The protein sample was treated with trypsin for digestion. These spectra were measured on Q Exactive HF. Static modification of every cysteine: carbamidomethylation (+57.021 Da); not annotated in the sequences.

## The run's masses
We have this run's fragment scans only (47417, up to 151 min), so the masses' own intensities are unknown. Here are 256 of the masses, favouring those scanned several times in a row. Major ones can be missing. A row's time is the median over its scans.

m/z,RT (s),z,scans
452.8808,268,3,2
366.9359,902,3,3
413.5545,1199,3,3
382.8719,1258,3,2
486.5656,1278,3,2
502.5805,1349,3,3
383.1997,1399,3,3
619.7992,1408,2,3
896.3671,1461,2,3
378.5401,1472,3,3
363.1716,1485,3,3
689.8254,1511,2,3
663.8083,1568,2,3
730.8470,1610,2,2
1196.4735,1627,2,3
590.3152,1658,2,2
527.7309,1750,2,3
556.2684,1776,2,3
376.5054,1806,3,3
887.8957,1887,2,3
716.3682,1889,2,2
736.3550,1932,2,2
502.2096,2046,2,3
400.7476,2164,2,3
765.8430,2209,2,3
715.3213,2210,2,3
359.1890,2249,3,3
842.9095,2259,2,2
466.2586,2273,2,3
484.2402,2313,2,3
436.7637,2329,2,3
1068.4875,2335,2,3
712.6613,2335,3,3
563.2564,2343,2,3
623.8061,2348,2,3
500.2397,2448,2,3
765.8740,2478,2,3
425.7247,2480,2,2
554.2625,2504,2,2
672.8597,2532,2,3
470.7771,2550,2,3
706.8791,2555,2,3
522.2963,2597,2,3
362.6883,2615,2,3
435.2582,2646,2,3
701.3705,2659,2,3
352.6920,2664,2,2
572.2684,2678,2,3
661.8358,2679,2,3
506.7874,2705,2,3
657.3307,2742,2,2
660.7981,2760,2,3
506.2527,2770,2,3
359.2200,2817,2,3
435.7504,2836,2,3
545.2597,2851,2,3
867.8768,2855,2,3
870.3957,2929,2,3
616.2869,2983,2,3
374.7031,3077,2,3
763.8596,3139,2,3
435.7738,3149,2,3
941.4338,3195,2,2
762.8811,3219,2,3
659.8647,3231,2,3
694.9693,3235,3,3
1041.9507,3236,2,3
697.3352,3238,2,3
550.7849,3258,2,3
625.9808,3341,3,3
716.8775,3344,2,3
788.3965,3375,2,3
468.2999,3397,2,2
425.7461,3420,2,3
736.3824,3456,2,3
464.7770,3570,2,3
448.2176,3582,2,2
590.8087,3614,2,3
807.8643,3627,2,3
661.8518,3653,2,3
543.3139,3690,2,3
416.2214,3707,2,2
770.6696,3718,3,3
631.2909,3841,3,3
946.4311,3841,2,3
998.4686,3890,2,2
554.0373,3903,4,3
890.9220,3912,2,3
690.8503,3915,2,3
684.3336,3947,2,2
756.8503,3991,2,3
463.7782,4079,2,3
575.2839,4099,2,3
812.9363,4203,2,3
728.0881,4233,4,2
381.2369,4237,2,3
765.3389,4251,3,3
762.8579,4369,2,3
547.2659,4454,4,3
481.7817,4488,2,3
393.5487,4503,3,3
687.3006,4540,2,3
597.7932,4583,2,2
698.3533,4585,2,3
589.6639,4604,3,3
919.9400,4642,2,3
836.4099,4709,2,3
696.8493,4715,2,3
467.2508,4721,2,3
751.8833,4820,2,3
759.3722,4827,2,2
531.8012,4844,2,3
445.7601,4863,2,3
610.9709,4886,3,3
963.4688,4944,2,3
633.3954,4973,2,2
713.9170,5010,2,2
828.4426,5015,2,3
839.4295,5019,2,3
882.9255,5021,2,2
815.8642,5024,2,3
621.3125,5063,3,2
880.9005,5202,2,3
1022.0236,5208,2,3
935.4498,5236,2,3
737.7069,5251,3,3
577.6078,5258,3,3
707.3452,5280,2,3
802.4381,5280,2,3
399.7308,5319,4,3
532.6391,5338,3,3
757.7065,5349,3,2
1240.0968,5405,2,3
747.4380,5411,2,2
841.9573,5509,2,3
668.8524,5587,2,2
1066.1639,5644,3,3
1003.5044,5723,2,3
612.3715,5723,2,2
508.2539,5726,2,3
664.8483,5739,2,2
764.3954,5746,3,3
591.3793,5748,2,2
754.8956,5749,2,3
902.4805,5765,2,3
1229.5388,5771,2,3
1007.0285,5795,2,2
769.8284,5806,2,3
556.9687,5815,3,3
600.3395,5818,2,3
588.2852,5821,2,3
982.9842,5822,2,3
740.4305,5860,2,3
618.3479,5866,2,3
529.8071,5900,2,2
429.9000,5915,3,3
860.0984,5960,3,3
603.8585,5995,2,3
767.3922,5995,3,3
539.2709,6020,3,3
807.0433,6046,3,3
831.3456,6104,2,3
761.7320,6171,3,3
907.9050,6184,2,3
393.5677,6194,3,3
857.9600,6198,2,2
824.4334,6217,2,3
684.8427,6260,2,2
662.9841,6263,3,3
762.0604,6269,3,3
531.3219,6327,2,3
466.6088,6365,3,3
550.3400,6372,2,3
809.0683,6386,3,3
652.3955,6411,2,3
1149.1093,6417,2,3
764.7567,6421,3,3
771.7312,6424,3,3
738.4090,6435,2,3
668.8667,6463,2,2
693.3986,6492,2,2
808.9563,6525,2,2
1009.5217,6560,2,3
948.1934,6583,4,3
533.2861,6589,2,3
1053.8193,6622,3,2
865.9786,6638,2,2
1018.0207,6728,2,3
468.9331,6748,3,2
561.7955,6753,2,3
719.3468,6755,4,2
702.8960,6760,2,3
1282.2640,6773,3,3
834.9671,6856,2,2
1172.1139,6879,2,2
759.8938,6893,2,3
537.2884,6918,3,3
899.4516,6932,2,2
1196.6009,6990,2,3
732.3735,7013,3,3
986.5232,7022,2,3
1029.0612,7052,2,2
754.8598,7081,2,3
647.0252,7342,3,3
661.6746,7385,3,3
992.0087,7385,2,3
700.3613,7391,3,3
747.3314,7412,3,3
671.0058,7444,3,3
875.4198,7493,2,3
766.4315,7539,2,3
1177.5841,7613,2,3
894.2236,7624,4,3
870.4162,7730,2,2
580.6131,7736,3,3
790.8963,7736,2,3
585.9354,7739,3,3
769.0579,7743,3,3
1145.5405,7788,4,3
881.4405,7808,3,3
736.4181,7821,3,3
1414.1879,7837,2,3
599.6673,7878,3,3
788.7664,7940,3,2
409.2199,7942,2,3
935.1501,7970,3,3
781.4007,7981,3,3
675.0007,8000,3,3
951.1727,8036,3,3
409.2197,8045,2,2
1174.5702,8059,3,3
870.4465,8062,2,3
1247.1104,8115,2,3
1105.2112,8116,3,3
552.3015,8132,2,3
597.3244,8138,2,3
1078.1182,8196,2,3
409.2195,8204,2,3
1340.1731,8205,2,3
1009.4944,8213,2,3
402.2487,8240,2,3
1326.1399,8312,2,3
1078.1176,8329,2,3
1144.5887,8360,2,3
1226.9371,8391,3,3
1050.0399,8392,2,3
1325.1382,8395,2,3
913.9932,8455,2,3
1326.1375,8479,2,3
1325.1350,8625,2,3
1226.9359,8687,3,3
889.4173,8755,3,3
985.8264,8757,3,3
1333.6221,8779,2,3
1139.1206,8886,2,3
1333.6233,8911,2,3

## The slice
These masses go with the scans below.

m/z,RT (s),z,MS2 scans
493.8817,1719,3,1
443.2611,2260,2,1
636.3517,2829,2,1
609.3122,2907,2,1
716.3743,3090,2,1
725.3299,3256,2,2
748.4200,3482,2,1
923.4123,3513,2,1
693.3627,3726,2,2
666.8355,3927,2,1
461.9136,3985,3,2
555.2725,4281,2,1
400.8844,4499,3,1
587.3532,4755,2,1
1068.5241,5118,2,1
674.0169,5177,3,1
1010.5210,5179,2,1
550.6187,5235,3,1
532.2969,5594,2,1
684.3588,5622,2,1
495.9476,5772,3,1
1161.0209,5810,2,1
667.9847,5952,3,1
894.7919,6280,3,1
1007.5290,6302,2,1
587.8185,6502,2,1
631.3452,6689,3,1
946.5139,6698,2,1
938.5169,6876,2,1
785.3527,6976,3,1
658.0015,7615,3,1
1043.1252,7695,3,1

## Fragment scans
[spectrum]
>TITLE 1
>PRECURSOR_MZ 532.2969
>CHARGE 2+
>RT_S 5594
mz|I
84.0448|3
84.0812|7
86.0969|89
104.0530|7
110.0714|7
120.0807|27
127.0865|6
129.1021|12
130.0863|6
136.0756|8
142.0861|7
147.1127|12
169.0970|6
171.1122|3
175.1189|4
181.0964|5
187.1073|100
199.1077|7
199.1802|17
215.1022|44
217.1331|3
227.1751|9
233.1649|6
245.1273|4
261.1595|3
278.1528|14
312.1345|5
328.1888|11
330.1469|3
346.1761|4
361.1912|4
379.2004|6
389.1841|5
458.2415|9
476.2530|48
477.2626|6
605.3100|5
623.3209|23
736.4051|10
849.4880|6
What it could be:
  DVLLFPTMK: secure, 99%
Interpreted peaks: 84.08 -> K-NH3 immonium | 86.10 -> L/I immonium | 104.05 -> M immonium | 120.08 -> F immonium | 129.10 -> y1-H2O | 130.09 -> y1-NH3 | 147.11 -> y1 | 171.11 -> PT-CO internal | 181.10 -> PT-H2O internal | 187.11 -> a2 | 199.11 -> PT internal | 199.18 -> LL-CO internal | 215.10 -> b2 | 217.13 -> FP-CO internal | 227.18 -> LL internal | 233.16 -> LF-CO internal | 245.13 -> FP internal | 261.16 -> LF internal | 278.15 -> y2 | 312.13 -> PTM-H2O internal | 328.19 -> b3 | 330.15 -> PTM internal | 346.18 -> FPT internal | 361.19 -> y3-H2O | 379.20 -> y3 | 458.24 -> y4-H2O | 476.25 -> y4 | 605.31 -> y5-H2O | 623.32 -> y5 | 736.41 -> y6 | 849.49 -> y7

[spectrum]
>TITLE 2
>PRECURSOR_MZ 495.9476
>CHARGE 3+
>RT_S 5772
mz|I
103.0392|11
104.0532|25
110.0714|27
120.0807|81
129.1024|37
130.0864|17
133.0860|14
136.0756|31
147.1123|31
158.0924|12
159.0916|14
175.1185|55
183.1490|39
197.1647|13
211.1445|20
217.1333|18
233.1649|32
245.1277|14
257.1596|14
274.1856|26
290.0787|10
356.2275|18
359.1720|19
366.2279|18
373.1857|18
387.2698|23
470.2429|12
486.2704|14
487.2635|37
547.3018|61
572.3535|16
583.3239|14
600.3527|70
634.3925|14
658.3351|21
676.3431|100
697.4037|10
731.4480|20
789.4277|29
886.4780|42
What it could be:
  KLNMLPIECIVR: secure, 99%
Interpreted peaks: 104.05 -> M immonium | 158.09 -> y1-NH3 | 175.12 -> y1 | 183.15 -> LP-CO internal | 211.14 -> LP internal | 257.16 -> y2-NH3 | 274.19 -> y2 | 290.08 -> EC internal | 356.23 -> b3 | 359.17 -> LNM internal | 373.19 -> CIV internal | 387.27 -> y3 | 470.24 -> b4-NH3 | 487.26 -> b4 | 547.30 -> y4 | 572.35 -> a5 | 583.32 -> b5-NH3 | 600.35 -> b5 | 658.34 -> y5-H2O | 676.34 -> y5 | 697.40 -> b6 | 789.43 -> y6 | 886.48 -> y7

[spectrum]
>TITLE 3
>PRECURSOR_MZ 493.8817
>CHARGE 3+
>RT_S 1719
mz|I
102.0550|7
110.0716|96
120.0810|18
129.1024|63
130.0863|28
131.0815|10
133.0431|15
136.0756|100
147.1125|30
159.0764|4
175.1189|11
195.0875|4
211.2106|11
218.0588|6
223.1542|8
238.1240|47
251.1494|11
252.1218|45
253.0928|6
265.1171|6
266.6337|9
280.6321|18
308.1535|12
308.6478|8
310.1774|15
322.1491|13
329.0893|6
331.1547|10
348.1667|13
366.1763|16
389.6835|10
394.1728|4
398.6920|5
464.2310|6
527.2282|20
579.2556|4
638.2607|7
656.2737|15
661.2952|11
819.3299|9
What it could be:
  HLDHGTYEGCYK: secure, 99%
Interpreted peaks: 102.06 -> E immonium | 110.07 -> H immonium | 129.10 -> y1-H2O | 130.09 -> y1-NH3 | 131.08 -> GT-CO internal | 133.04 -> C(cam) immonium | 136.08 -> Y immonium | 147.11 -> y1 | 159.08 -> GT internal | 195.09 -> HG internal | 218.06 -> GC internal | 223.15 -> a2 | 251.15 -> b2 | 252.12 -> b4^2 | 253.09 -> DH internal | 265.12 -> TY internal | 280.63 -> b5^2 | 310.18 -> y2 | 322.15 -> b6-H2O^2 | 331.15 -> b6^2 | 348.17 -> b3-H2O | 366.18 -> b3 | 527.23 -> y4 | 638.26 -> y5-H2O | 656.27 -> y5 | 661.30 -> b6 | 819.33 -> y6

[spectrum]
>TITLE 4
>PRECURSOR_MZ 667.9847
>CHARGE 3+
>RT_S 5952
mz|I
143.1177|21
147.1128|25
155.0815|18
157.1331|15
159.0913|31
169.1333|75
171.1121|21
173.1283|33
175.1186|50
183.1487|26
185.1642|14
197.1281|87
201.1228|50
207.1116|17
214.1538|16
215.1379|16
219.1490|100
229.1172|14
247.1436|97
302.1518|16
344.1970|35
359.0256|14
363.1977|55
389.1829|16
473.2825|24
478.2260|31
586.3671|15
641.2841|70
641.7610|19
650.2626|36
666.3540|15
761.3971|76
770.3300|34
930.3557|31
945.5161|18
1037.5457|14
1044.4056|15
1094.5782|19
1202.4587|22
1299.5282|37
What it could be:
  VFIPVFPGTNCEYDSTR: secure, 99%
Interpreted peaks: 155.08 -> PG internal | 169.13 -> PV-CO internal | 175.12 -> y1 | 197.13 -> PV internal | 219.15 -> a2 | 247.14 -> b2 | 302.15 -> FPG internal | 344.20 -> PVF internal | 363.20 -> y3 | 478.23 -> y4 | 641.28 -> y5 | 641.76 -> y11-NH3^2 | 650.26 -> y11^2 | 770.33 -> y6 | 930.36 -> y7 | 1044.41 -> y8 | 1202.46 -> y10 | 1299.53 -> y11

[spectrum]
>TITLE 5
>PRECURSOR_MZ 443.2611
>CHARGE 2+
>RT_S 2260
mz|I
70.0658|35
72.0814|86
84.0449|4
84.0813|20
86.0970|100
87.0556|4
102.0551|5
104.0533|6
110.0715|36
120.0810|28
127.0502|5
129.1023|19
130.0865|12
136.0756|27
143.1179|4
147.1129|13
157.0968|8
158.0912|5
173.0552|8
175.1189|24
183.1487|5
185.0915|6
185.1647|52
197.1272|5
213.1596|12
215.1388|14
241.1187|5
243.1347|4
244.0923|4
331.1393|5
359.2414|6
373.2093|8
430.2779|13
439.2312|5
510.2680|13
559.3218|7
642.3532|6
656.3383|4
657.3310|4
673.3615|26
What it could be:
  VLNEAAIR: secure, 99%
Interpreted peaks: 72.08 -> V immonium | 84.04 -> E-H2O immonium | 86.10 -> L/I immonium | 87.06 -> N immonium | 102.06 -> E immonium | 158.09 -> y1-NH3 | 175.12 -> y1 | 185.16 -> a2 | 213.16 -> b2 | 244.09 -> NE internal | 359.24 -> y3 | 430.28 -> y4 | 559.32 -> y5 | 656.34 -> y6-NH3 | 673.36 -> y6

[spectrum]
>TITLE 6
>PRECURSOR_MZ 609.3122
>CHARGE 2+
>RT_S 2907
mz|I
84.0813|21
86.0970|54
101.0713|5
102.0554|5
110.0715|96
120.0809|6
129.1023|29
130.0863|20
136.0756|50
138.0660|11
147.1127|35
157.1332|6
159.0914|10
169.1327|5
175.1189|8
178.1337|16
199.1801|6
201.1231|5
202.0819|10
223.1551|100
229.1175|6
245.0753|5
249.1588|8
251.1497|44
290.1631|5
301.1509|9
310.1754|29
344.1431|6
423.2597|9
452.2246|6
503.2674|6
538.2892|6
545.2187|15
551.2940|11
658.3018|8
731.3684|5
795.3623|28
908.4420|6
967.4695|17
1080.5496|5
What it could be:
  HISNVEDIYK: secure, 99%
Interpreted peaks: 84.08 -> K-NH3 immonium | 86.10 -> L/I immonium | 102.06 -> E immonium | 110.07 -> H immonium | 129.10 -> y1-H2O | 130.09 -> y1-NH3 | 136.08 -> Y immonium | 147.11 -> y1 | 201.12 -> IS internal | 202.08 -> SN internal | 223.16 -> a2 | 229.12 -> VE internal | 245.08 -> ED internal | 251.15 -> b2 | 301.15 -> SNV internal | 310.18 -> y2 | 344.14 -> VED internal | 423.26 -> y3 | 452.22 -> b4 | 538.29 -> y4 | 551.29 -> b5 | 795.36 -> b7 | 908.44 -> b8 | 967.47 -> y8 | 1080.55 -> y9

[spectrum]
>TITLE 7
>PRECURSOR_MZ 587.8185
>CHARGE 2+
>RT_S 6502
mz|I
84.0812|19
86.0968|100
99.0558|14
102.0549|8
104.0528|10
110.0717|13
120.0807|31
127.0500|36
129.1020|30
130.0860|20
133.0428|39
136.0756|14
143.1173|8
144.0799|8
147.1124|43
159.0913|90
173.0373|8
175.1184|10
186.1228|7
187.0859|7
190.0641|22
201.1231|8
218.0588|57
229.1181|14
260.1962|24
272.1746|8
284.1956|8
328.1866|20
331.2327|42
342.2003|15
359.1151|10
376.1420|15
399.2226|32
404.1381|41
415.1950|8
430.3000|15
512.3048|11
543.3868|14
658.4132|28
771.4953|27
What it could be:
  CGWIDLVALK: secure, 99%
Interpreted peaks: 84.08 -> K-NH3 immonium | 86.10 -> L/I immonium | 129.10 -> y1-H2O | 130.09 -> y1-NH3 | 133.04 -> a1 | 147.11 -> y1 | 159.09 -> W immonium | 190.06 -> a2 | 201.12 -> ID-CO internal | 218.06 -> b2 | 229.12 -> ID internal | 260.20 -> y2 | 284.20 -> LVA internal | 328.19 -> DLV internal | 331.23 -> y3 | 342.20 -> IDL internal | 376.14 -> a3 | 399.22 -> DLVA internal | 404.14 -> b3 | 415.20 -> WID internal | 430.30 -> y4 | 543.39 -> y5 | 658.41 -> y6 | 771.50 -> y7

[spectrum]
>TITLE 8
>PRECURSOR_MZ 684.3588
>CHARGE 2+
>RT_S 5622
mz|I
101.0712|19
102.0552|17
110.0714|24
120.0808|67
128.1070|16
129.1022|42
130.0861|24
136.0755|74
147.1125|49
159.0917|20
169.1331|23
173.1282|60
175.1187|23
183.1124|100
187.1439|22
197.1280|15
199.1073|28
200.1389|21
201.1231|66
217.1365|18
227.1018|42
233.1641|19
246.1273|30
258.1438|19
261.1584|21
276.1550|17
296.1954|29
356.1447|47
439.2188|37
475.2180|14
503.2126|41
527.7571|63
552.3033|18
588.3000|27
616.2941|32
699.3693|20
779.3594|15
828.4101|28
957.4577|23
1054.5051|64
What it could be:
  VTLPEEFLYEK: secure, 99%
Interpreted peaks: 102.06 -> E immonium | 120.08 -> F immonium | 129.10 -> y1-H2O | 130.09 -> y1-NH3 | 136.08 -> Y immonium | 147.11 -> y1 | 173.13 -> a2 | 183.11 -> b2-H2O | 199.11 -> PE-CO internal | 201.12 -> b2 | 227.10 -> PE internal | 233.16 -> FL-CO internal | 258.14 -> y2-H2O | 261.16 -> FL internal | 276.16 -> y2 | 296.20 -> b3-H2O | 356.14 -> PEE internal | 439.22 -> y3 | 503.21 -> PEEF internal | 527.76 -> y8^2 | 552.30 -> y4 | 616.29 -> PEEFL internal | 699.37 -> y5 | 779.36 -> PEEFLY internal | 828.41 -> y6 | 957.46 -> y7 | 1054.51 -> y8

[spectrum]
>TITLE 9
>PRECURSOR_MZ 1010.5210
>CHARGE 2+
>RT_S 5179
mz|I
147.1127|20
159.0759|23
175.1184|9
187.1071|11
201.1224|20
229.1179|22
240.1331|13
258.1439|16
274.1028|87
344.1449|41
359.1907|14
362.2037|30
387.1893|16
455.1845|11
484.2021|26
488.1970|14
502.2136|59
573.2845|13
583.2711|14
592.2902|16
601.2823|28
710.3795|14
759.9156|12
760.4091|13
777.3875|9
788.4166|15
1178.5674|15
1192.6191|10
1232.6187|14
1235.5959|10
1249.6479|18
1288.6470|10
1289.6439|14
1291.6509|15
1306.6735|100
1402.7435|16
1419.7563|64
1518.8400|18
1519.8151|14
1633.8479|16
What it could be:
  SADLDVLGGTFRPVTESQK: secure, 98%
Interpreted peaks: 147.11 -> y1 | 159.08 -> b2 | 201.12 -> VT internal | 229.12 -> DL internal | 258.14 -> y2-NH3 | 274.10 -> b3 | 344.14 -> DLD internal | 359.19 -> a4 | 362.20 -> y3 | 387.19 -> b4 | 484.20 -> b5-H2O | 502.21 -> b5 | 573.28 -> a6 | 583.27 -> b6-H2O | 592.29 -> y5 | 601.28 -> b6 | 710.38 -> y13^2 | 759.92 -> y14^2 | 788.42 -> y7 | 1192.62 -> y10 | 1232.62 -> b12 | 1249.65 -> y11 | 1288.65 -> y12-H2O | 1289.64 -> y12-NH3 | 1306.67 -> y12 | 1402.74 -> y13-NH3 | 1419.76 -> y13 | 1518.84 -> y14 | 1633.85 -> y15

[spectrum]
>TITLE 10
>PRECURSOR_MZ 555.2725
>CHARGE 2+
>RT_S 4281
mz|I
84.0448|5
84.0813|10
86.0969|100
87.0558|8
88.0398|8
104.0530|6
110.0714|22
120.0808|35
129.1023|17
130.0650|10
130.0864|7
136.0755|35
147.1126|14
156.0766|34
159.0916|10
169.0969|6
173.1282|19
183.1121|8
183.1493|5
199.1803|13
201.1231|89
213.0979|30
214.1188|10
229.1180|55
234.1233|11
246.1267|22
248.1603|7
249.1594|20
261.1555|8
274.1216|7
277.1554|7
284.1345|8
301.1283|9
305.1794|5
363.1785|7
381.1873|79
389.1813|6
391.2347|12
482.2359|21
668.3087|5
What it could be:
  DLVNWTPAGH: secure, 99%
Interpreted peaks: 86.10 -> L/I immonium | 87.06 -> N immonium | 88.04 -> a1 | 110.07 -> H immonium | 156.08 -> y1 | 159.09 -> W immonium | 169.10 -> PA internal | 201.12 -> a2 | 213.10 -> y2 | 214.12 -> VN internal | 229.12 -> b2 | 284.13 -> y3 | 301.13 -> NW internal | 363.18 -> y4-H2O | 381.19 -> y4 | 482.24 -> y5 | 668.31 -> y6

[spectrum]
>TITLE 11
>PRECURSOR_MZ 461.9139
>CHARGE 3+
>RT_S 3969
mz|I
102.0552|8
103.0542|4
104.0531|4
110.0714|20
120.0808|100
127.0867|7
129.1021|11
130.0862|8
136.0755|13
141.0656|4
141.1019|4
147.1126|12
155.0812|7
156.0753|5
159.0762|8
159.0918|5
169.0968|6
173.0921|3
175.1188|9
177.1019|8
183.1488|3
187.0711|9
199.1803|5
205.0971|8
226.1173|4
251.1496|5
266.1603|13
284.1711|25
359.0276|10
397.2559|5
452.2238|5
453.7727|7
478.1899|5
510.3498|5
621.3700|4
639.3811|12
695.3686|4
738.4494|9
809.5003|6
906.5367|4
What it could be:
  FGESGPAVELIHK: secure, 99%
Interpreted peaks: 102.06 -> E immonium | 110.07 -> H immonium | 120.08 -> F immonium | 127.09 -> GP-CO internal | 129.10 -> y1-H2O | 130.09 -> y1-NH3 | 141.10 -> PA-CO internal | 147.11 -> y1 | 155.08 -> GP internal | 159.08 -> GE-CO internal | 169.10 -> PA internal | 177.10 -> a2 | 187.07 -> GE internal | 205.10 -> b2 | 226.12 -> GPA internal | 251.15 -> IH internal | 266.16 -> y2-H2O | 284.17 -> y2 | 397.26 -> y3 | 453.77 -> y8^2 | 478.19 -> b5 | 621.37 -> y5-H2O | 639.38 -> y5 | 738.45 -> y6 | 906.54 -> y8

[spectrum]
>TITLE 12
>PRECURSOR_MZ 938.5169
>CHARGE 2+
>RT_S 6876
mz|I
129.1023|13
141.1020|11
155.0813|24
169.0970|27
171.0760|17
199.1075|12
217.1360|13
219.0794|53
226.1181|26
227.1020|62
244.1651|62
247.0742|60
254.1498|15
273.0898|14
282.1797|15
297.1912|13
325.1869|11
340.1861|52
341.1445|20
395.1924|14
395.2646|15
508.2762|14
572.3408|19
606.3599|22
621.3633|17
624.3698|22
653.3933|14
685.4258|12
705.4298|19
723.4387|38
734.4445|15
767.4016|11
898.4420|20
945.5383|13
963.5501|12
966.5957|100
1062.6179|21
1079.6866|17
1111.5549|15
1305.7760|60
What it could be:
  DMVGPAPELPALLGTAVPK: probable, 90%
Interpreted peaks: 129.10 -> y1-H2O | 219.08 -> a2 | 226.12 -> GPA internal | 244.17 -> y2 | 247.07 -> b2 | 254.15 -> VGP internal | 282.18 -> LPA internal | 325.19 -> VGPA internal | 340.19 -> PEL internal | 395.19 -> PAPE internal | 395.26 -> LPAL internal | 508.28 -> PAPEL internal | 572.34 -> y6 | 621.36 -> PELPAL internal | 653.39 -> y13^2 | 685.43 -> y7 | 966.60 -> y10 | 1079.69 -> y11 | 1305.78 -> y13

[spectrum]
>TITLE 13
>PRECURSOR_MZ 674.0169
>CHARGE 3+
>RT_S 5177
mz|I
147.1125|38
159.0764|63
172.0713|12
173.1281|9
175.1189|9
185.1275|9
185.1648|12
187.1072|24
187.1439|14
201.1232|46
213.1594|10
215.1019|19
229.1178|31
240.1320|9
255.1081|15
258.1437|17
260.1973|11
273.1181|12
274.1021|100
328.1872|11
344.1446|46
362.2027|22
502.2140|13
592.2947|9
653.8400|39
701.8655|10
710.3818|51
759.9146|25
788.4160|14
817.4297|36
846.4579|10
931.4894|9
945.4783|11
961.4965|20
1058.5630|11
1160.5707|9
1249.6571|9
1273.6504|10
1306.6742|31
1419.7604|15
The same neutral mass as scan 9, at another charge and at about the same time. Shared peaks include scan 9's y3, y5, y7, y11, y12, y13, y13^2 and y14^2.
What it could be:
  SADLDVLGGTFRPVTESQK: probable, 95%
Interpreted peaks: 147.11 -> y1 | 159.08 -> b2 | 173.13 -> VT-CO internal | 185.16 -> VL-CO internal | 187.11 -> DV-CO internal | 201.12 -> VT internal | 213.16 -> VL internal | 215.10 -> DV internal | 229.12 -> DL internal | 258.14 -> y2-NH3 | 274.10 -> b3 | 328.19 -> LDV internal | 344.14 -> DLD internal | 362.20 -> y3 | 502.21 -> b5 | 592.29 -> y5 | 653.84 -> y12^2 | 701.87 -> y13-NH3^2 | 710.38 -> y13^2 | 759.91 -> y14^2 | 788.42 -> y7 | 817.43 -> y15^2 | 931.49 -> y17^2 | 1249.66 -> y11 | 1306.67 -> y12 | 1419.76 -> y13

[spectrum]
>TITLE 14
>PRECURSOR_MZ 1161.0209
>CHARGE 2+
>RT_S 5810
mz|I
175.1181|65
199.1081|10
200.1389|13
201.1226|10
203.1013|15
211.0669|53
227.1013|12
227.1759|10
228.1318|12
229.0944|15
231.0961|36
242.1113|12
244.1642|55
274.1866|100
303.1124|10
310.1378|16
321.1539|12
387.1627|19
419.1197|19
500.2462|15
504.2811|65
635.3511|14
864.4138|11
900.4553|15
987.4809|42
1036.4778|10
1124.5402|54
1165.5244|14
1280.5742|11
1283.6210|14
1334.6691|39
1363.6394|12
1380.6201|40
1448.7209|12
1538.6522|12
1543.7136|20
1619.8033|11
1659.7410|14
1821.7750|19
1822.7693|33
What it could be:
  ASNNIYDYTNETANDVFDVR: probable, 90%
Interpreted peaks: 175.12 -> y1 | 274.19 -> y2 | 387.16 -> b4 | 500.25 -> b5 | 635.35 -> y5 | 864.41 -> y7 | 1363.64 -> y12-NH3 | 1380.62 -> y12 | 1543.71 -> y13 | 1821.78 -> y15 | 1822.77 -> y15 isotope

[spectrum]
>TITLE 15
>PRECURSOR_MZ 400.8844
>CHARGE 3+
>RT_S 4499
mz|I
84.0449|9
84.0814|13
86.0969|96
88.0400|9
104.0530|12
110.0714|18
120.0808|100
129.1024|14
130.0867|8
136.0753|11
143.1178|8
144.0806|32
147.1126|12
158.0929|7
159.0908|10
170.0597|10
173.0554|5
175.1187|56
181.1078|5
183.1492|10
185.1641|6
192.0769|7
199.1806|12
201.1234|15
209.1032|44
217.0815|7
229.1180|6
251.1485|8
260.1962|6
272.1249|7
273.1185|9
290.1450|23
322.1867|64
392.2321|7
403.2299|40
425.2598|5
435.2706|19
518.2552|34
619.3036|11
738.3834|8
What it could be:
  AHLLFTDLDR: probable, 90%
  AHLLFTDIDR: outside chance, 5%
Interpreted peaks, taking the likeliest candidate: 86.10 -> L/I immonium | 88.04 -> D immonium | 110.07 -> H immonium | 120.08 -> F immonium | 158.09 -> y1-NH3 | 175.12 -> y1 | 181.11 -> a2 | 201.12 -> DL-CO internal | 209.10 -> b2 | 217.08 -> TD internal | 229.12 -> DL internal | 251.15 -> HL internal | 273.12 -> y2-NH3 | 290.15 -> y2 | 322.19 -> b3 | 403.23 -> y3 | 435.27 -> b4 | 518.26 -> y4 | 619.30 -> y5

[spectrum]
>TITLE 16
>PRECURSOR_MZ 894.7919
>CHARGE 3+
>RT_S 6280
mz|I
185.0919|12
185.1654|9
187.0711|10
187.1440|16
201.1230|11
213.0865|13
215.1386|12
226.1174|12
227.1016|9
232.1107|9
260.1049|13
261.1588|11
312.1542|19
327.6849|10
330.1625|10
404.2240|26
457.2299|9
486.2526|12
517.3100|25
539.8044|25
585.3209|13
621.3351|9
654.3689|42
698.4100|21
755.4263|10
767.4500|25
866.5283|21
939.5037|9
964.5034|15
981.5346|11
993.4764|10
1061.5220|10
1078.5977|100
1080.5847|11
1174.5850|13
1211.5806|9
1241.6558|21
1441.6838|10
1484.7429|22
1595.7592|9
What it could be:
  KLEDVIGPSMQGGEYPDVIHLATGR: secure, 99%
Interpreted peaks: 185.09 -> PS internal | 187.07 -> GE internal | 213.09 -> PD internal | 232.11 -> MQ-CO internal | 260.10 -> MQ internal | 312.15 -> PDV internal | 327.68 -> y6^2 | 404.22 -> y4 | 457.23 -> LEDV internal | 486.25 -> b4 | 517.31 -> y5 | 539.80 -> y10^2 | 585.32 -> b5 | 621.34 -> y11^2 | 654.37 -> y6 | 698.41 -> b6 | 755.43 -> b7 | 767.45 -> y7 | 866.53 -> y8 | 939.50 -> b9 | 964.50 -> y9-NH3 | 981.53 -> y9 | 1078.60 -> y10 | 1241.66 -> y11 | 1441.68 -> b14 | 1484.74 -> y14 | 1595.76 -> y15-NH3

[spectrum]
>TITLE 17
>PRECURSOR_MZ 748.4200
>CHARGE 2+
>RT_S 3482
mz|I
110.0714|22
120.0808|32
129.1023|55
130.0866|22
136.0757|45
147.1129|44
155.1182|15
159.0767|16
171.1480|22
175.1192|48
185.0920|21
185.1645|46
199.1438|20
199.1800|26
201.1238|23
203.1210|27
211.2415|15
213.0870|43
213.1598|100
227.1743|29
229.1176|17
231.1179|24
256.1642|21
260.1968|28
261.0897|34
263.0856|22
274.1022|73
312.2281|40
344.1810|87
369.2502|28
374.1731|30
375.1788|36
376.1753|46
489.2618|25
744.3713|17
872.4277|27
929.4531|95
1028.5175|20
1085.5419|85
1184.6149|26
What it could be:
  IVVVGVGGAGNNAVNR: secure, 99%
Interpreted peaks: 175.12 -> y1 | 185.16 -> a2 | 213.16 -> b2 | 256.16 -> VVG internal | 312.23 -> b3 | 744.37 -> y7 | 872.43 -> y9 | 929.45 -> y10 | 1028.52 -> y11 | 1085.54 -> y12 | 1184.61 -> y13

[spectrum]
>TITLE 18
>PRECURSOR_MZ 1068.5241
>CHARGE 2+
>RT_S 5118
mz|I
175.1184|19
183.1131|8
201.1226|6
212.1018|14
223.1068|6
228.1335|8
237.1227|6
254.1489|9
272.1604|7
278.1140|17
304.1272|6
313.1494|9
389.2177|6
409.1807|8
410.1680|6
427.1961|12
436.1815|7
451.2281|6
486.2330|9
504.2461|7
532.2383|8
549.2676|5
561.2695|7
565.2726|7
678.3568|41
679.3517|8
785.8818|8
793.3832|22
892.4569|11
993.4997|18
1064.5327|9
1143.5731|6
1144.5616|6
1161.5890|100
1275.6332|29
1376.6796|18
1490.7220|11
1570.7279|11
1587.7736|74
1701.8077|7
What it could be:
  IGTYNPNTNPATVDLNFER: secure, 99%
Interpreted peaks: 175.12 -> y1 | 183.11 -> TV-H2O internal | 201.12 -> TV internal | 212.10 -> NP internal | 228.13 -> LN internal | 254.15 -> b3-H2O | 272.16 -> b3 | 278.11 -> YN internal | 313.15 -> PNT internal | 427.20 -> NPNT internal | 436.18 -> GTYN internal | 451.23 -> y3 | 504.25 -> LNFE internal | 532.24 -> b5-NH3 | 549.27 -> b5 | 565.27 -> y4 | 678.36 -> y5 | 785.88 -> y14-NH3^2 | 793.38 -> y6 | 892.46 -> y7 | 993.50 -> y8 | 1064.53 -> y9 | 1143.57 -> y10-H2O | 1144.56 -> y10-NH3 | 1161.59 -> y10 | 1275.63 -> y11 | 1376.68 -> y12 | 1490.72 -> y13 | 1587.77 -> y14 | 1701.81 -> y15

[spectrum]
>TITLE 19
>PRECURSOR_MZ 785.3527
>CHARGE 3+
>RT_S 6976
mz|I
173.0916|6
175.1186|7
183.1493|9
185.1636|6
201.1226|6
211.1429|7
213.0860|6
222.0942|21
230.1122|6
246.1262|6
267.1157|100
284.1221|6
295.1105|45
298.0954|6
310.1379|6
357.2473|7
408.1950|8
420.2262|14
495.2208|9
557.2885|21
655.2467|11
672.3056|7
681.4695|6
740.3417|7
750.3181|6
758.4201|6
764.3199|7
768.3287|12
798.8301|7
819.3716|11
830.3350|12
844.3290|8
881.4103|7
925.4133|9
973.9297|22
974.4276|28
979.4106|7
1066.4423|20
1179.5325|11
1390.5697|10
What it could be:
  MYLPPDANCLLSCFDHCIK: secure, 99%
Interpreted peaks: 183.15 -> LP-CO internal | 201.12 -> LS internal | 211.14 -> LP internal | 213.09 -> PD internal | 267.12 -> a2 | 284.12 -> PDA internal | 295.11 -> b2 | 298.10 -> HC internal | 310.14 -> PPD internal | 408.20 -> b3 | 420.23 -> y3 | 495.22 -> PPDAN internal | 557.29 -> y4 | 655.25 -> PPDANC internal | 672.31 -> y5 | 819.37 -> y6 | 925.41 -> y15^2 | 973.93 -> y16^2 | 974.43 -> y16^2 isotope | 979.41 -> y7 | 1066.44 -> y8 | 1179.53 -> y9

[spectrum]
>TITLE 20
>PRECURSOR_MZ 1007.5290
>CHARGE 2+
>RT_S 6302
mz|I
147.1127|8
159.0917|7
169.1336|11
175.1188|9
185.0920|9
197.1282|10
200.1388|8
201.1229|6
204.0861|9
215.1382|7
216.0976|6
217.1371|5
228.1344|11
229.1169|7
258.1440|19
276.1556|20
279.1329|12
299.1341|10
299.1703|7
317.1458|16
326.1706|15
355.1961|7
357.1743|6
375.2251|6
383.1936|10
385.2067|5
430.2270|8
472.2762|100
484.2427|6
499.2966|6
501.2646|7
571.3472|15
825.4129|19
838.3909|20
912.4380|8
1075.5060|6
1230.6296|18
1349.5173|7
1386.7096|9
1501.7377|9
What it could be:
  TTNLALEASDQLWVPVEK: probable, 90%
Interpreted peaks: 147.11 -> y1 | 159.09 -> W immonium | 169.13 -> VP-CO internal | 185.09 -> b2-H2O | 197.13 -> VP internal | 200.14 -> NL-CO internal | 201.12 -> VE-CO internal | 216.10 -> TN internal | 228.13 -> NL internal | 229.12 -> VE internal | 258.14 -> y2-H2O | 276.16 -> y2 | 299.13 -> b3-H2O | 299.17 -> NLA internal | 317.15 -> b3 | 326.17 -> PVE internal | 357.17 -> DQL internal | 375.23 -> y3 | 385.21 -> ALEA internal | 430.23 -> b4 | 472.28 -> y4 | 484.24 -> b5-NH3 | 501.26 -> b5 | 571.35 -> y5

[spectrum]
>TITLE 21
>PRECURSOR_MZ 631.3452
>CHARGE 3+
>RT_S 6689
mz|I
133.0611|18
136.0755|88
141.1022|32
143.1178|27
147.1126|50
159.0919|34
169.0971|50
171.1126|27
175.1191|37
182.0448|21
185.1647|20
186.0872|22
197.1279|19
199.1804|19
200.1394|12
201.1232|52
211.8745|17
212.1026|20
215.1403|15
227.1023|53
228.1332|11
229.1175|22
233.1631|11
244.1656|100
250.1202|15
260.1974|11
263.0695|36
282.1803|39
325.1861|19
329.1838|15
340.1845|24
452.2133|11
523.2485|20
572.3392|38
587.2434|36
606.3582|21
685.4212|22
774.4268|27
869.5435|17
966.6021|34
Against scan 12, this peptide measures about 15.99 Da heavier. Shared peaks include scan 12's y2, y6, y7 and y10. Shifted by that mass: that scan's b2 to 263.07.
What it could be:
  DM[Oxidation]VGPAPELPALLGTAVPK: probable, 90%
Interpreted peaks: 147.11 -> y1 | 244.17 -> y2 | 263.07 -> b2 | 282.18 -> LPA internal | 325.19 -> VGPA internal | 329.18 -> GTAV internal | 340.18 -> PEL internal | 452.21 -> b5-CH4SO | 523.25 -> b6-CH4SO | 572.34 -> y6 | 587.24 -> b6 | 685.42 -> y7 | 869.54 -> y9 | 966.60 -> y10

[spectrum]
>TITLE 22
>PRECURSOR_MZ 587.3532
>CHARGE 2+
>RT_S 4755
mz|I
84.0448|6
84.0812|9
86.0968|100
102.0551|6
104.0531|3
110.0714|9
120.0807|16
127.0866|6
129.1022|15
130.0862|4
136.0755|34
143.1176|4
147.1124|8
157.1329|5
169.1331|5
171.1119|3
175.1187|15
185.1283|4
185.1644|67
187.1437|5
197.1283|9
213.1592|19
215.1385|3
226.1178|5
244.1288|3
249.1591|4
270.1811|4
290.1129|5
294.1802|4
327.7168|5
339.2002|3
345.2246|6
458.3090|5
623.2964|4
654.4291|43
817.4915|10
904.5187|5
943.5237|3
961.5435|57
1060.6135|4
What it could be:
  LVGSYPVIGIR: secure, 99%
Interpreted peaks: 86.10 -> L/I immonium | 136.08 -> Y immonium | 143.12 -> IG-CO internal | 169.13 -> PV-CO internal | 171.11 -> IG internal | 175.12 -> y1 | 185.16 -> a2 | 197.13 -> PV internal | 213.16 -> b2 | 226.12 -> VGS-H2O internal | 244.13 -> VGS internal | 270.18 -> b3 | 327.72 -> y6^2 | 339.20 -> b4-H2O | 345.22 -> y3 | 458.31 -> y4 | 654.43 -> y6 | 817.49 -> y7 | 904.52 -> y8 | 961.54 -> y9 | 1060.61 -> y10

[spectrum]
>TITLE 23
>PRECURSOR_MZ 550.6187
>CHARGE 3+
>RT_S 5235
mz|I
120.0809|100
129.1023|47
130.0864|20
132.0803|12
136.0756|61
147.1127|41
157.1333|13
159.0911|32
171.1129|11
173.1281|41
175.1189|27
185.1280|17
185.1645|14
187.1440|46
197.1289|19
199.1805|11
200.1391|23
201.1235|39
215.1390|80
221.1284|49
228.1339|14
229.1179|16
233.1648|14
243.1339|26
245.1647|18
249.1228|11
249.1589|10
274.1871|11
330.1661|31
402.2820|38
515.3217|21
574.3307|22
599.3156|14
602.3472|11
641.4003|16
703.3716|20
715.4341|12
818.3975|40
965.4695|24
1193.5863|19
What it could be:
  LETLDLFDEGDVRK: secure, 99%
Interpreted peaks: 120.08 -> F immonium | 129.10 -> y1-H2O | 130.09 -> y1-NH3 | 147.11 -> y1 | 215.14 -> a2 | 243.13 -> b2 | 330.17 -> TLD internal | 402.28 -> y3 | 574.33 -> y5 | 703.37 -> y6 | 818.40 -> y7 | 965.47 -> y8 | 1193.59 -> y10

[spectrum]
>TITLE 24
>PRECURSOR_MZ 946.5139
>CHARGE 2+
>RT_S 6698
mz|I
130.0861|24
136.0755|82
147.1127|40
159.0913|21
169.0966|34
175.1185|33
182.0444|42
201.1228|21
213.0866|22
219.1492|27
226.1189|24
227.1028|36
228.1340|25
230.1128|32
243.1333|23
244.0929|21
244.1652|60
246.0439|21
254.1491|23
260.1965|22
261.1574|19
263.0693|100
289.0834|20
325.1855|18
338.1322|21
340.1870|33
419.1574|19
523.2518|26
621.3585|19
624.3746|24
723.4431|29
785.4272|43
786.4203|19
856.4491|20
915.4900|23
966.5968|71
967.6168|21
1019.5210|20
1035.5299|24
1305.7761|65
Same neutral mass as scan 21, at another charge and at about the same time. Shared peaks include scan 21's b2, y1, y2 and y10.
What it could be:
  DM[Oxidation]VGPAPELPALLGTAVPK: probable, 90%
Interpreted peaks: 130.09 -> y1-NH3 | 147.11 -> y1 | 226.12 -> GPA internal | 230.11 -> GTA internal | 244.17 -> y2 | 254.15 -> VGP internal | 263.07 -> b2 | 325.19 -> VGPA internal | 340.19 -> PEL internal | 419.16 -> b4 | 523.25 -> b6-CH4SO | 621.36 -> PELPAL internal | 966.60 -> y10 | 1305.78 -> y13

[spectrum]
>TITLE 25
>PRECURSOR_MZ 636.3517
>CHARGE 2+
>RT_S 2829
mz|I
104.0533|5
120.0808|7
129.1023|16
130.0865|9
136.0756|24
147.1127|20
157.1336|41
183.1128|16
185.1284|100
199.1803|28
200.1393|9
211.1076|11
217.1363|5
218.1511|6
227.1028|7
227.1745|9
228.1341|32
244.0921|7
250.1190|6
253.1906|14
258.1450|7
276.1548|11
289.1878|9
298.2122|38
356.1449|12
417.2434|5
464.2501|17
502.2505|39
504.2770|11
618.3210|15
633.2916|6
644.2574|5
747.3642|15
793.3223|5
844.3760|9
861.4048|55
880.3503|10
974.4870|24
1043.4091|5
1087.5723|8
What it could be:
  IALINENSQAAK: secure, 99%
Interpreted peaks: 129.10 -> y1-H2O | 130.09 -> y1-NH3 | 147.11 -> y1 | 157.13 -> a2 | 185.13 -> b2 | 199.18 -> LI-CO internal | 200.14 -> y2-H2O | 218.15 -> y2 | 227.17 -> LI internal | 228.13 -> IN internal | 244.09 -> NE internal | 289.19 -> y3 | 298.21 -> b3 | 417.24 -> y4 | 504.28 -> y5 | 618.32 -> y6 | 747.36 -> y7 | 844.38 -> y8-NH3 | 861.40 -> y8 | 974.49 -> y9 | 1087.57 -> y10

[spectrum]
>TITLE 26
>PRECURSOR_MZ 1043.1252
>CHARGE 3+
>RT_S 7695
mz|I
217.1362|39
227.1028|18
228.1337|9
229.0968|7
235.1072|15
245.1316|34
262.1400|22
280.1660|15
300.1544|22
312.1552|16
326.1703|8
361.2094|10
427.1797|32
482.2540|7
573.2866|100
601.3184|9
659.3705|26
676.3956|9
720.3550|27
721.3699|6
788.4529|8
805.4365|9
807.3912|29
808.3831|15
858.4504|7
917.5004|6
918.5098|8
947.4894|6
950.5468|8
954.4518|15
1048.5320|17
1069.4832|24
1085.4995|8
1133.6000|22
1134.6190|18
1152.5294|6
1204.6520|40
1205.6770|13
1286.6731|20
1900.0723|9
What it could be:
  MLMPSIFGENLFNDDWM[Oxidation]DFSFPDVDK selected as M+1: favoured, 65%
  MLM[Oxidation]PSIFGENLFNDDWMDFSFPDVDK selected as M+1: outside chance, 20%
Interpreted peaks, taking the likeliest candidate: 217.14 -> a2 | 228.13 -> NL internal | 235.11 -> FS internal | 245.13 -> b2 | 262.14 -> y2 | 312.16 -> PDV internal | 361.21 -> y3 | 427.18 -> PDVD internal | 573.29 -> y5 | 720.36 -> y6 | 807.39 -> y7 | 954.45 -> y8 | 1069.48 -> y9

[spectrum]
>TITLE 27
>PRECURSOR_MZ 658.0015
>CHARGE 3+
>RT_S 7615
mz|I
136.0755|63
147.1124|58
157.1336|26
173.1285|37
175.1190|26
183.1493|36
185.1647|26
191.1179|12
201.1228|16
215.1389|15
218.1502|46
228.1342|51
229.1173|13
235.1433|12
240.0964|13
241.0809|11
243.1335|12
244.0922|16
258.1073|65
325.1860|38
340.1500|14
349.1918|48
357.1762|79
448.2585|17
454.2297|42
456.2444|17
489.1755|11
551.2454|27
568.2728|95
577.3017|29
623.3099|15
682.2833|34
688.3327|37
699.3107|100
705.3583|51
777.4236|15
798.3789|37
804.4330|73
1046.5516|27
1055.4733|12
What it could be:
  PINENMVQEIVQEVMAK: secure, 99%
Interpreted peaks: 147.11 -> y1 | 183.15 -> a2 | 201.12 -> y2-NH3 | 215.14 -> EI-CO internal | 218.15 -> y2 | 228.13 -> IN internal | 229.12 -> EV internal | 240.10 -> QE-H2O internal | 243.13 -> EI internal | 244.09 -> NE internal | 258.11 -> QE internal | 325.19 -> b3 | 349.19 -> y3 | 357.18 -> INE internal | 448.26 -> y4 | 454.23 -> b4 | 456.24 -> VQEV internal | 489.18 -> NENM internal | 551.25 -> b5-NH3 | 568.27 -> b5 | 577.30 -> y5 | 682.28 -> b6-NH3 | 688.33 -> y6-NH3 | 699.31 -> b6 | 705.36 -> y6 | 798.38 -> b7 | 804.43 -> y7 | 1046.55 -> y9 | 1055.47 -> b9

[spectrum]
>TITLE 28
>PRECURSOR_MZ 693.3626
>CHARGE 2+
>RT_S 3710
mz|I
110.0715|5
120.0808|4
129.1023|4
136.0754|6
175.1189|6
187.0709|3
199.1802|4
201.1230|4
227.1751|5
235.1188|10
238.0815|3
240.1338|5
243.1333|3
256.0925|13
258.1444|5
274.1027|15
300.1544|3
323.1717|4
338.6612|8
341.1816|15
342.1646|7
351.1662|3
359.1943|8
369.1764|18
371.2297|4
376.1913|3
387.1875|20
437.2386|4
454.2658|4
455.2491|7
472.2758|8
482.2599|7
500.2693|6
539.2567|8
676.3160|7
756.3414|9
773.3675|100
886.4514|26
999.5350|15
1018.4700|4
What it could be:
  EGSLLLPHYNSR: uncertain, 50%
  EGSILLPHYNSR: uncertain, 50%
Interpreted peaks, taking the likeliest candidate: 110.07 -> H immonium | 136.08 -> Y immonium | 175.12 -> y1 | 187.07 -> b2 | 199.18 -> LL-CO internal | 201.12 -> SL internal | 227.18 -> LL internal | 235.12 -> PH internal | 240.13 -> GSL-H2O internal | 256.09 -> b3-H2O | 258.14 -> GSL internal | 274.10 -> b3 | 359.19 -> a4 | 369.18 -> b4-H2O | 371.23 -> GSLL internal | 376.19 -> y3 | 387.19 -> b4 | 472.28 -> a5 | 482.26 -> b5-H2O | 500.27 -> b5 | 539.26 -> y4 | 676.32 -> y5 | 756.34 -> y6-NH3 | 773.37 -> y6 | 886.45 -> y7 | 999.54 -> y8

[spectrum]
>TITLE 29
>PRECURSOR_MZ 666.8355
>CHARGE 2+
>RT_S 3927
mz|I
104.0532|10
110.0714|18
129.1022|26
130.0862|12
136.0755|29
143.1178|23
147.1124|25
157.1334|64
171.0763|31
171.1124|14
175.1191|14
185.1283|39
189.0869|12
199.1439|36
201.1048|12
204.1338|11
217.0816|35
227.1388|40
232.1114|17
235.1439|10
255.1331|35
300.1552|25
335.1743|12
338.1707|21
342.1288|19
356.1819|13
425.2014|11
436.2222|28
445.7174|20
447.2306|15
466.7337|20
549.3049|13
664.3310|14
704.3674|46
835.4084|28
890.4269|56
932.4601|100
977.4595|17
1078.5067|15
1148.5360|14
What it could be:
  ALDTPMGSITGGGR: secure, 99%
Interpreted peaks: 104.05 -> M immonium | 157.13 -> a2 | 175.12 -> y1 | 185.13 -> b2 | 300.16 -> b3 | 447.23 -> y5 | 466.73 -> y10^2 | 704.37 -> y8 | 835.41 -> y9 | 932.46 -> y10 | 1148.54 -> y12

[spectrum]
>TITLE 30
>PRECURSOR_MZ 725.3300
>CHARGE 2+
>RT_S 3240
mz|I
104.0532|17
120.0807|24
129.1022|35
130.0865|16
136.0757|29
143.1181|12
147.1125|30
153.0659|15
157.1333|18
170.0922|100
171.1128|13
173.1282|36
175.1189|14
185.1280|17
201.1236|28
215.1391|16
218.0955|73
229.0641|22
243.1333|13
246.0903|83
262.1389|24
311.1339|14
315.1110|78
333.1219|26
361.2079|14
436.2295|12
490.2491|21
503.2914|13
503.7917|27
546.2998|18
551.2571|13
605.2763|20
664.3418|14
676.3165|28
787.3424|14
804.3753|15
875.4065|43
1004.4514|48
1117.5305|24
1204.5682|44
What it could be:
  NMSIEAQADEVDK: secure, 99%
Interpreted peaks: 104.05 -> M immonium | 129.10 -> y1-H2O | 130.09 -> y1-NH3 | 147.11 -> y1 | 173.13 -> SI-CO internal | 201.12 -> SI internal | 215.14 -> IE-CO internal | 218.10 -> a2 | 229.06 -> b2-NH3 | 243.13 -> IE internal | 246.09 -> b2 | 262.14 -> y2 | 315.11 -> b3-H2O | 333.12 -> b3 | 361.21 -> y3 | 490.25 -> y4 | 605.28 -> y5 | 676.32 -> y6 | 787.34 -> y7-NH3 | 804.38 -> y7 | 875.41 -> y8 | 1004.45 -> y9 | 1117.53 -> y10 | 1204.57 -> y11

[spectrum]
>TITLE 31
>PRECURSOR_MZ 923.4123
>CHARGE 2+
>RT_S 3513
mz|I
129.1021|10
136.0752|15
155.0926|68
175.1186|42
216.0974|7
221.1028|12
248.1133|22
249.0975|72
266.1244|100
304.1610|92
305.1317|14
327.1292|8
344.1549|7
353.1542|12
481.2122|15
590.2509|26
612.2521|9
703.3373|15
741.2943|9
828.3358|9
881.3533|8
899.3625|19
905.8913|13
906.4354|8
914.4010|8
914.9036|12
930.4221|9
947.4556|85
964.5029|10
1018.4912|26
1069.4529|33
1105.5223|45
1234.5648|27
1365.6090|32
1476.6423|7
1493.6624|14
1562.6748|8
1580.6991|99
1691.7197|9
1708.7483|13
What it could be:
  HQSQMESAPFLGNDER: secure, 99%
Interpreted peaks: 175.12 -> y1 | 216.10 -> QS internal | 248.11 -> b2-H2O | 249.10 -> b2-NH3 | 266.12 -> b2 | 304.16 -> y2 | 344.15 -> QSQ internal | 353.15 -> b3 | 481.21 -> b4 | 590.25 -> y5 | 612.25 -> b5 | 703.34 -> y6 | 741.29 -> b6 | 828.34 -> b7 | 881.35 -> b8-H2O | 899.36 -> b8 | 914.40 -> precursor-H2O^2 | 914.90 -> precursor-NH3^2 | 930.42 -> y8-NH3 | 947.46 -> y8 | 1018.49 -> y9 | 1105.52 -> y10 | 1234.56 -> y11 | 1365.61 -> y12 | 1476.64 -> y13-NH3 | 1493.66 -> y13 | 1562.67 -> y14-H2O | 1580.70 -> y14 | 1691.72 -> y15-NH3 | 1708.75 -> y15

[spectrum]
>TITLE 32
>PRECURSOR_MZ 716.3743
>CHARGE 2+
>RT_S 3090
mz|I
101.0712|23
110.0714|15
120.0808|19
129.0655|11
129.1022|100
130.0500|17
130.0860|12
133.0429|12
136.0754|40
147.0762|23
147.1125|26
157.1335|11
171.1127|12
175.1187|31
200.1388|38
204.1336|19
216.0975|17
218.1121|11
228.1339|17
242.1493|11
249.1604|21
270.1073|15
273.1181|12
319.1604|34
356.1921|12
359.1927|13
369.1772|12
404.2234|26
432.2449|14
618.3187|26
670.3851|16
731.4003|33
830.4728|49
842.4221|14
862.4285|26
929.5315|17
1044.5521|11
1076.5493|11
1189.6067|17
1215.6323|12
What it could be:
  TNGNDVVIVDTAGR selected as M+1: probable, 90%
Interpreted peaks: 175.12 -> y1 | 216.10 -> b2 | 273.12 -> b3 | 404.22 -> y4 | 618.32 -> y6 | 731.40 -> y7 | 830.47 -> y8 | 929.53 -> y9 | 1044.55 -> y10 | 1215.63 -> y12

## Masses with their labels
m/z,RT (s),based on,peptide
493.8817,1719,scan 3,HLDHGTYEGCYK
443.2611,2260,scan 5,VLNEAAIR
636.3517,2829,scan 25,IALINENSQAAK
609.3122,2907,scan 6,HISNVEDIYK
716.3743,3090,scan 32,TNGNDVVIVDTAGR selected as M+1
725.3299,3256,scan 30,NMSIEAQADEVDK
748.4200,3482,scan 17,IVVVGVGGAGNNAVNR
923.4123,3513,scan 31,HQSQMESAPFLGNDER
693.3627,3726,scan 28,EGSLLLPHYNSR (I or L uncertain)
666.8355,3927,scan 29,ALDTPMGSITGGGR
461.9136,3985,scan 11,FGESGPAVELIHK
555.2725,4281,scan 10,DLVNWTPAGH
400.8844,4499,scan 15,AHLLFTDLDR
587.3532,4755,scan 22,LVGSYPVIGIR
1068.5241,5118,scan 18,IGTYNPNTNPATVDLNFER
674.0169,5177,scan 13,SADLDVLGGTFRPVTESQK
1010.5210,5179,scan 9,SADLDVLGGTFRPVTESQK
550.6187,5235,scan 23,LETLDLFDEGDVRK
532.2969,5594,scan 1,DVLLFPTMK
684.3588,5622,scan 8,VTLPEEFLYEK
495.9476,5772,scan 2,KLNMLPIECIVR
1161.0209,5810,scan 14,ASNNIYDYTNETANDVFDVR
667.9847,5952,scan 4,VFIPVFPGTNCEYDSTR
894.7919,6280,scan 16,KLEDVIGPSMQGGEYPDVIHLATGR
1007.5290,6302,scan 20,TTNLALEASDQLWVPVEK
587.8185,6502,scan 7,CGWIDLVALK
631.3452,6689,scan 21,DM[Oxidation]VGPAPELPALLGTAVPK
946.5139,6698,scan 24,DM[Oxidation]VGPAPELPALLGTAVPK
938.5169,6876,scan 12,DMVGPAPELPALLGTAVPK
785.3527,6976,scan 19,MYLPPDANCLLSCFDHCIK
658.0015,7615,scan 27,PINENMVQEIVQEVMAK
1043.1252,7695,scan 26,MLMPSIFGENLFNDDWM[Oxidation]DFSFPDVDK selected as M+1 (site uncertain)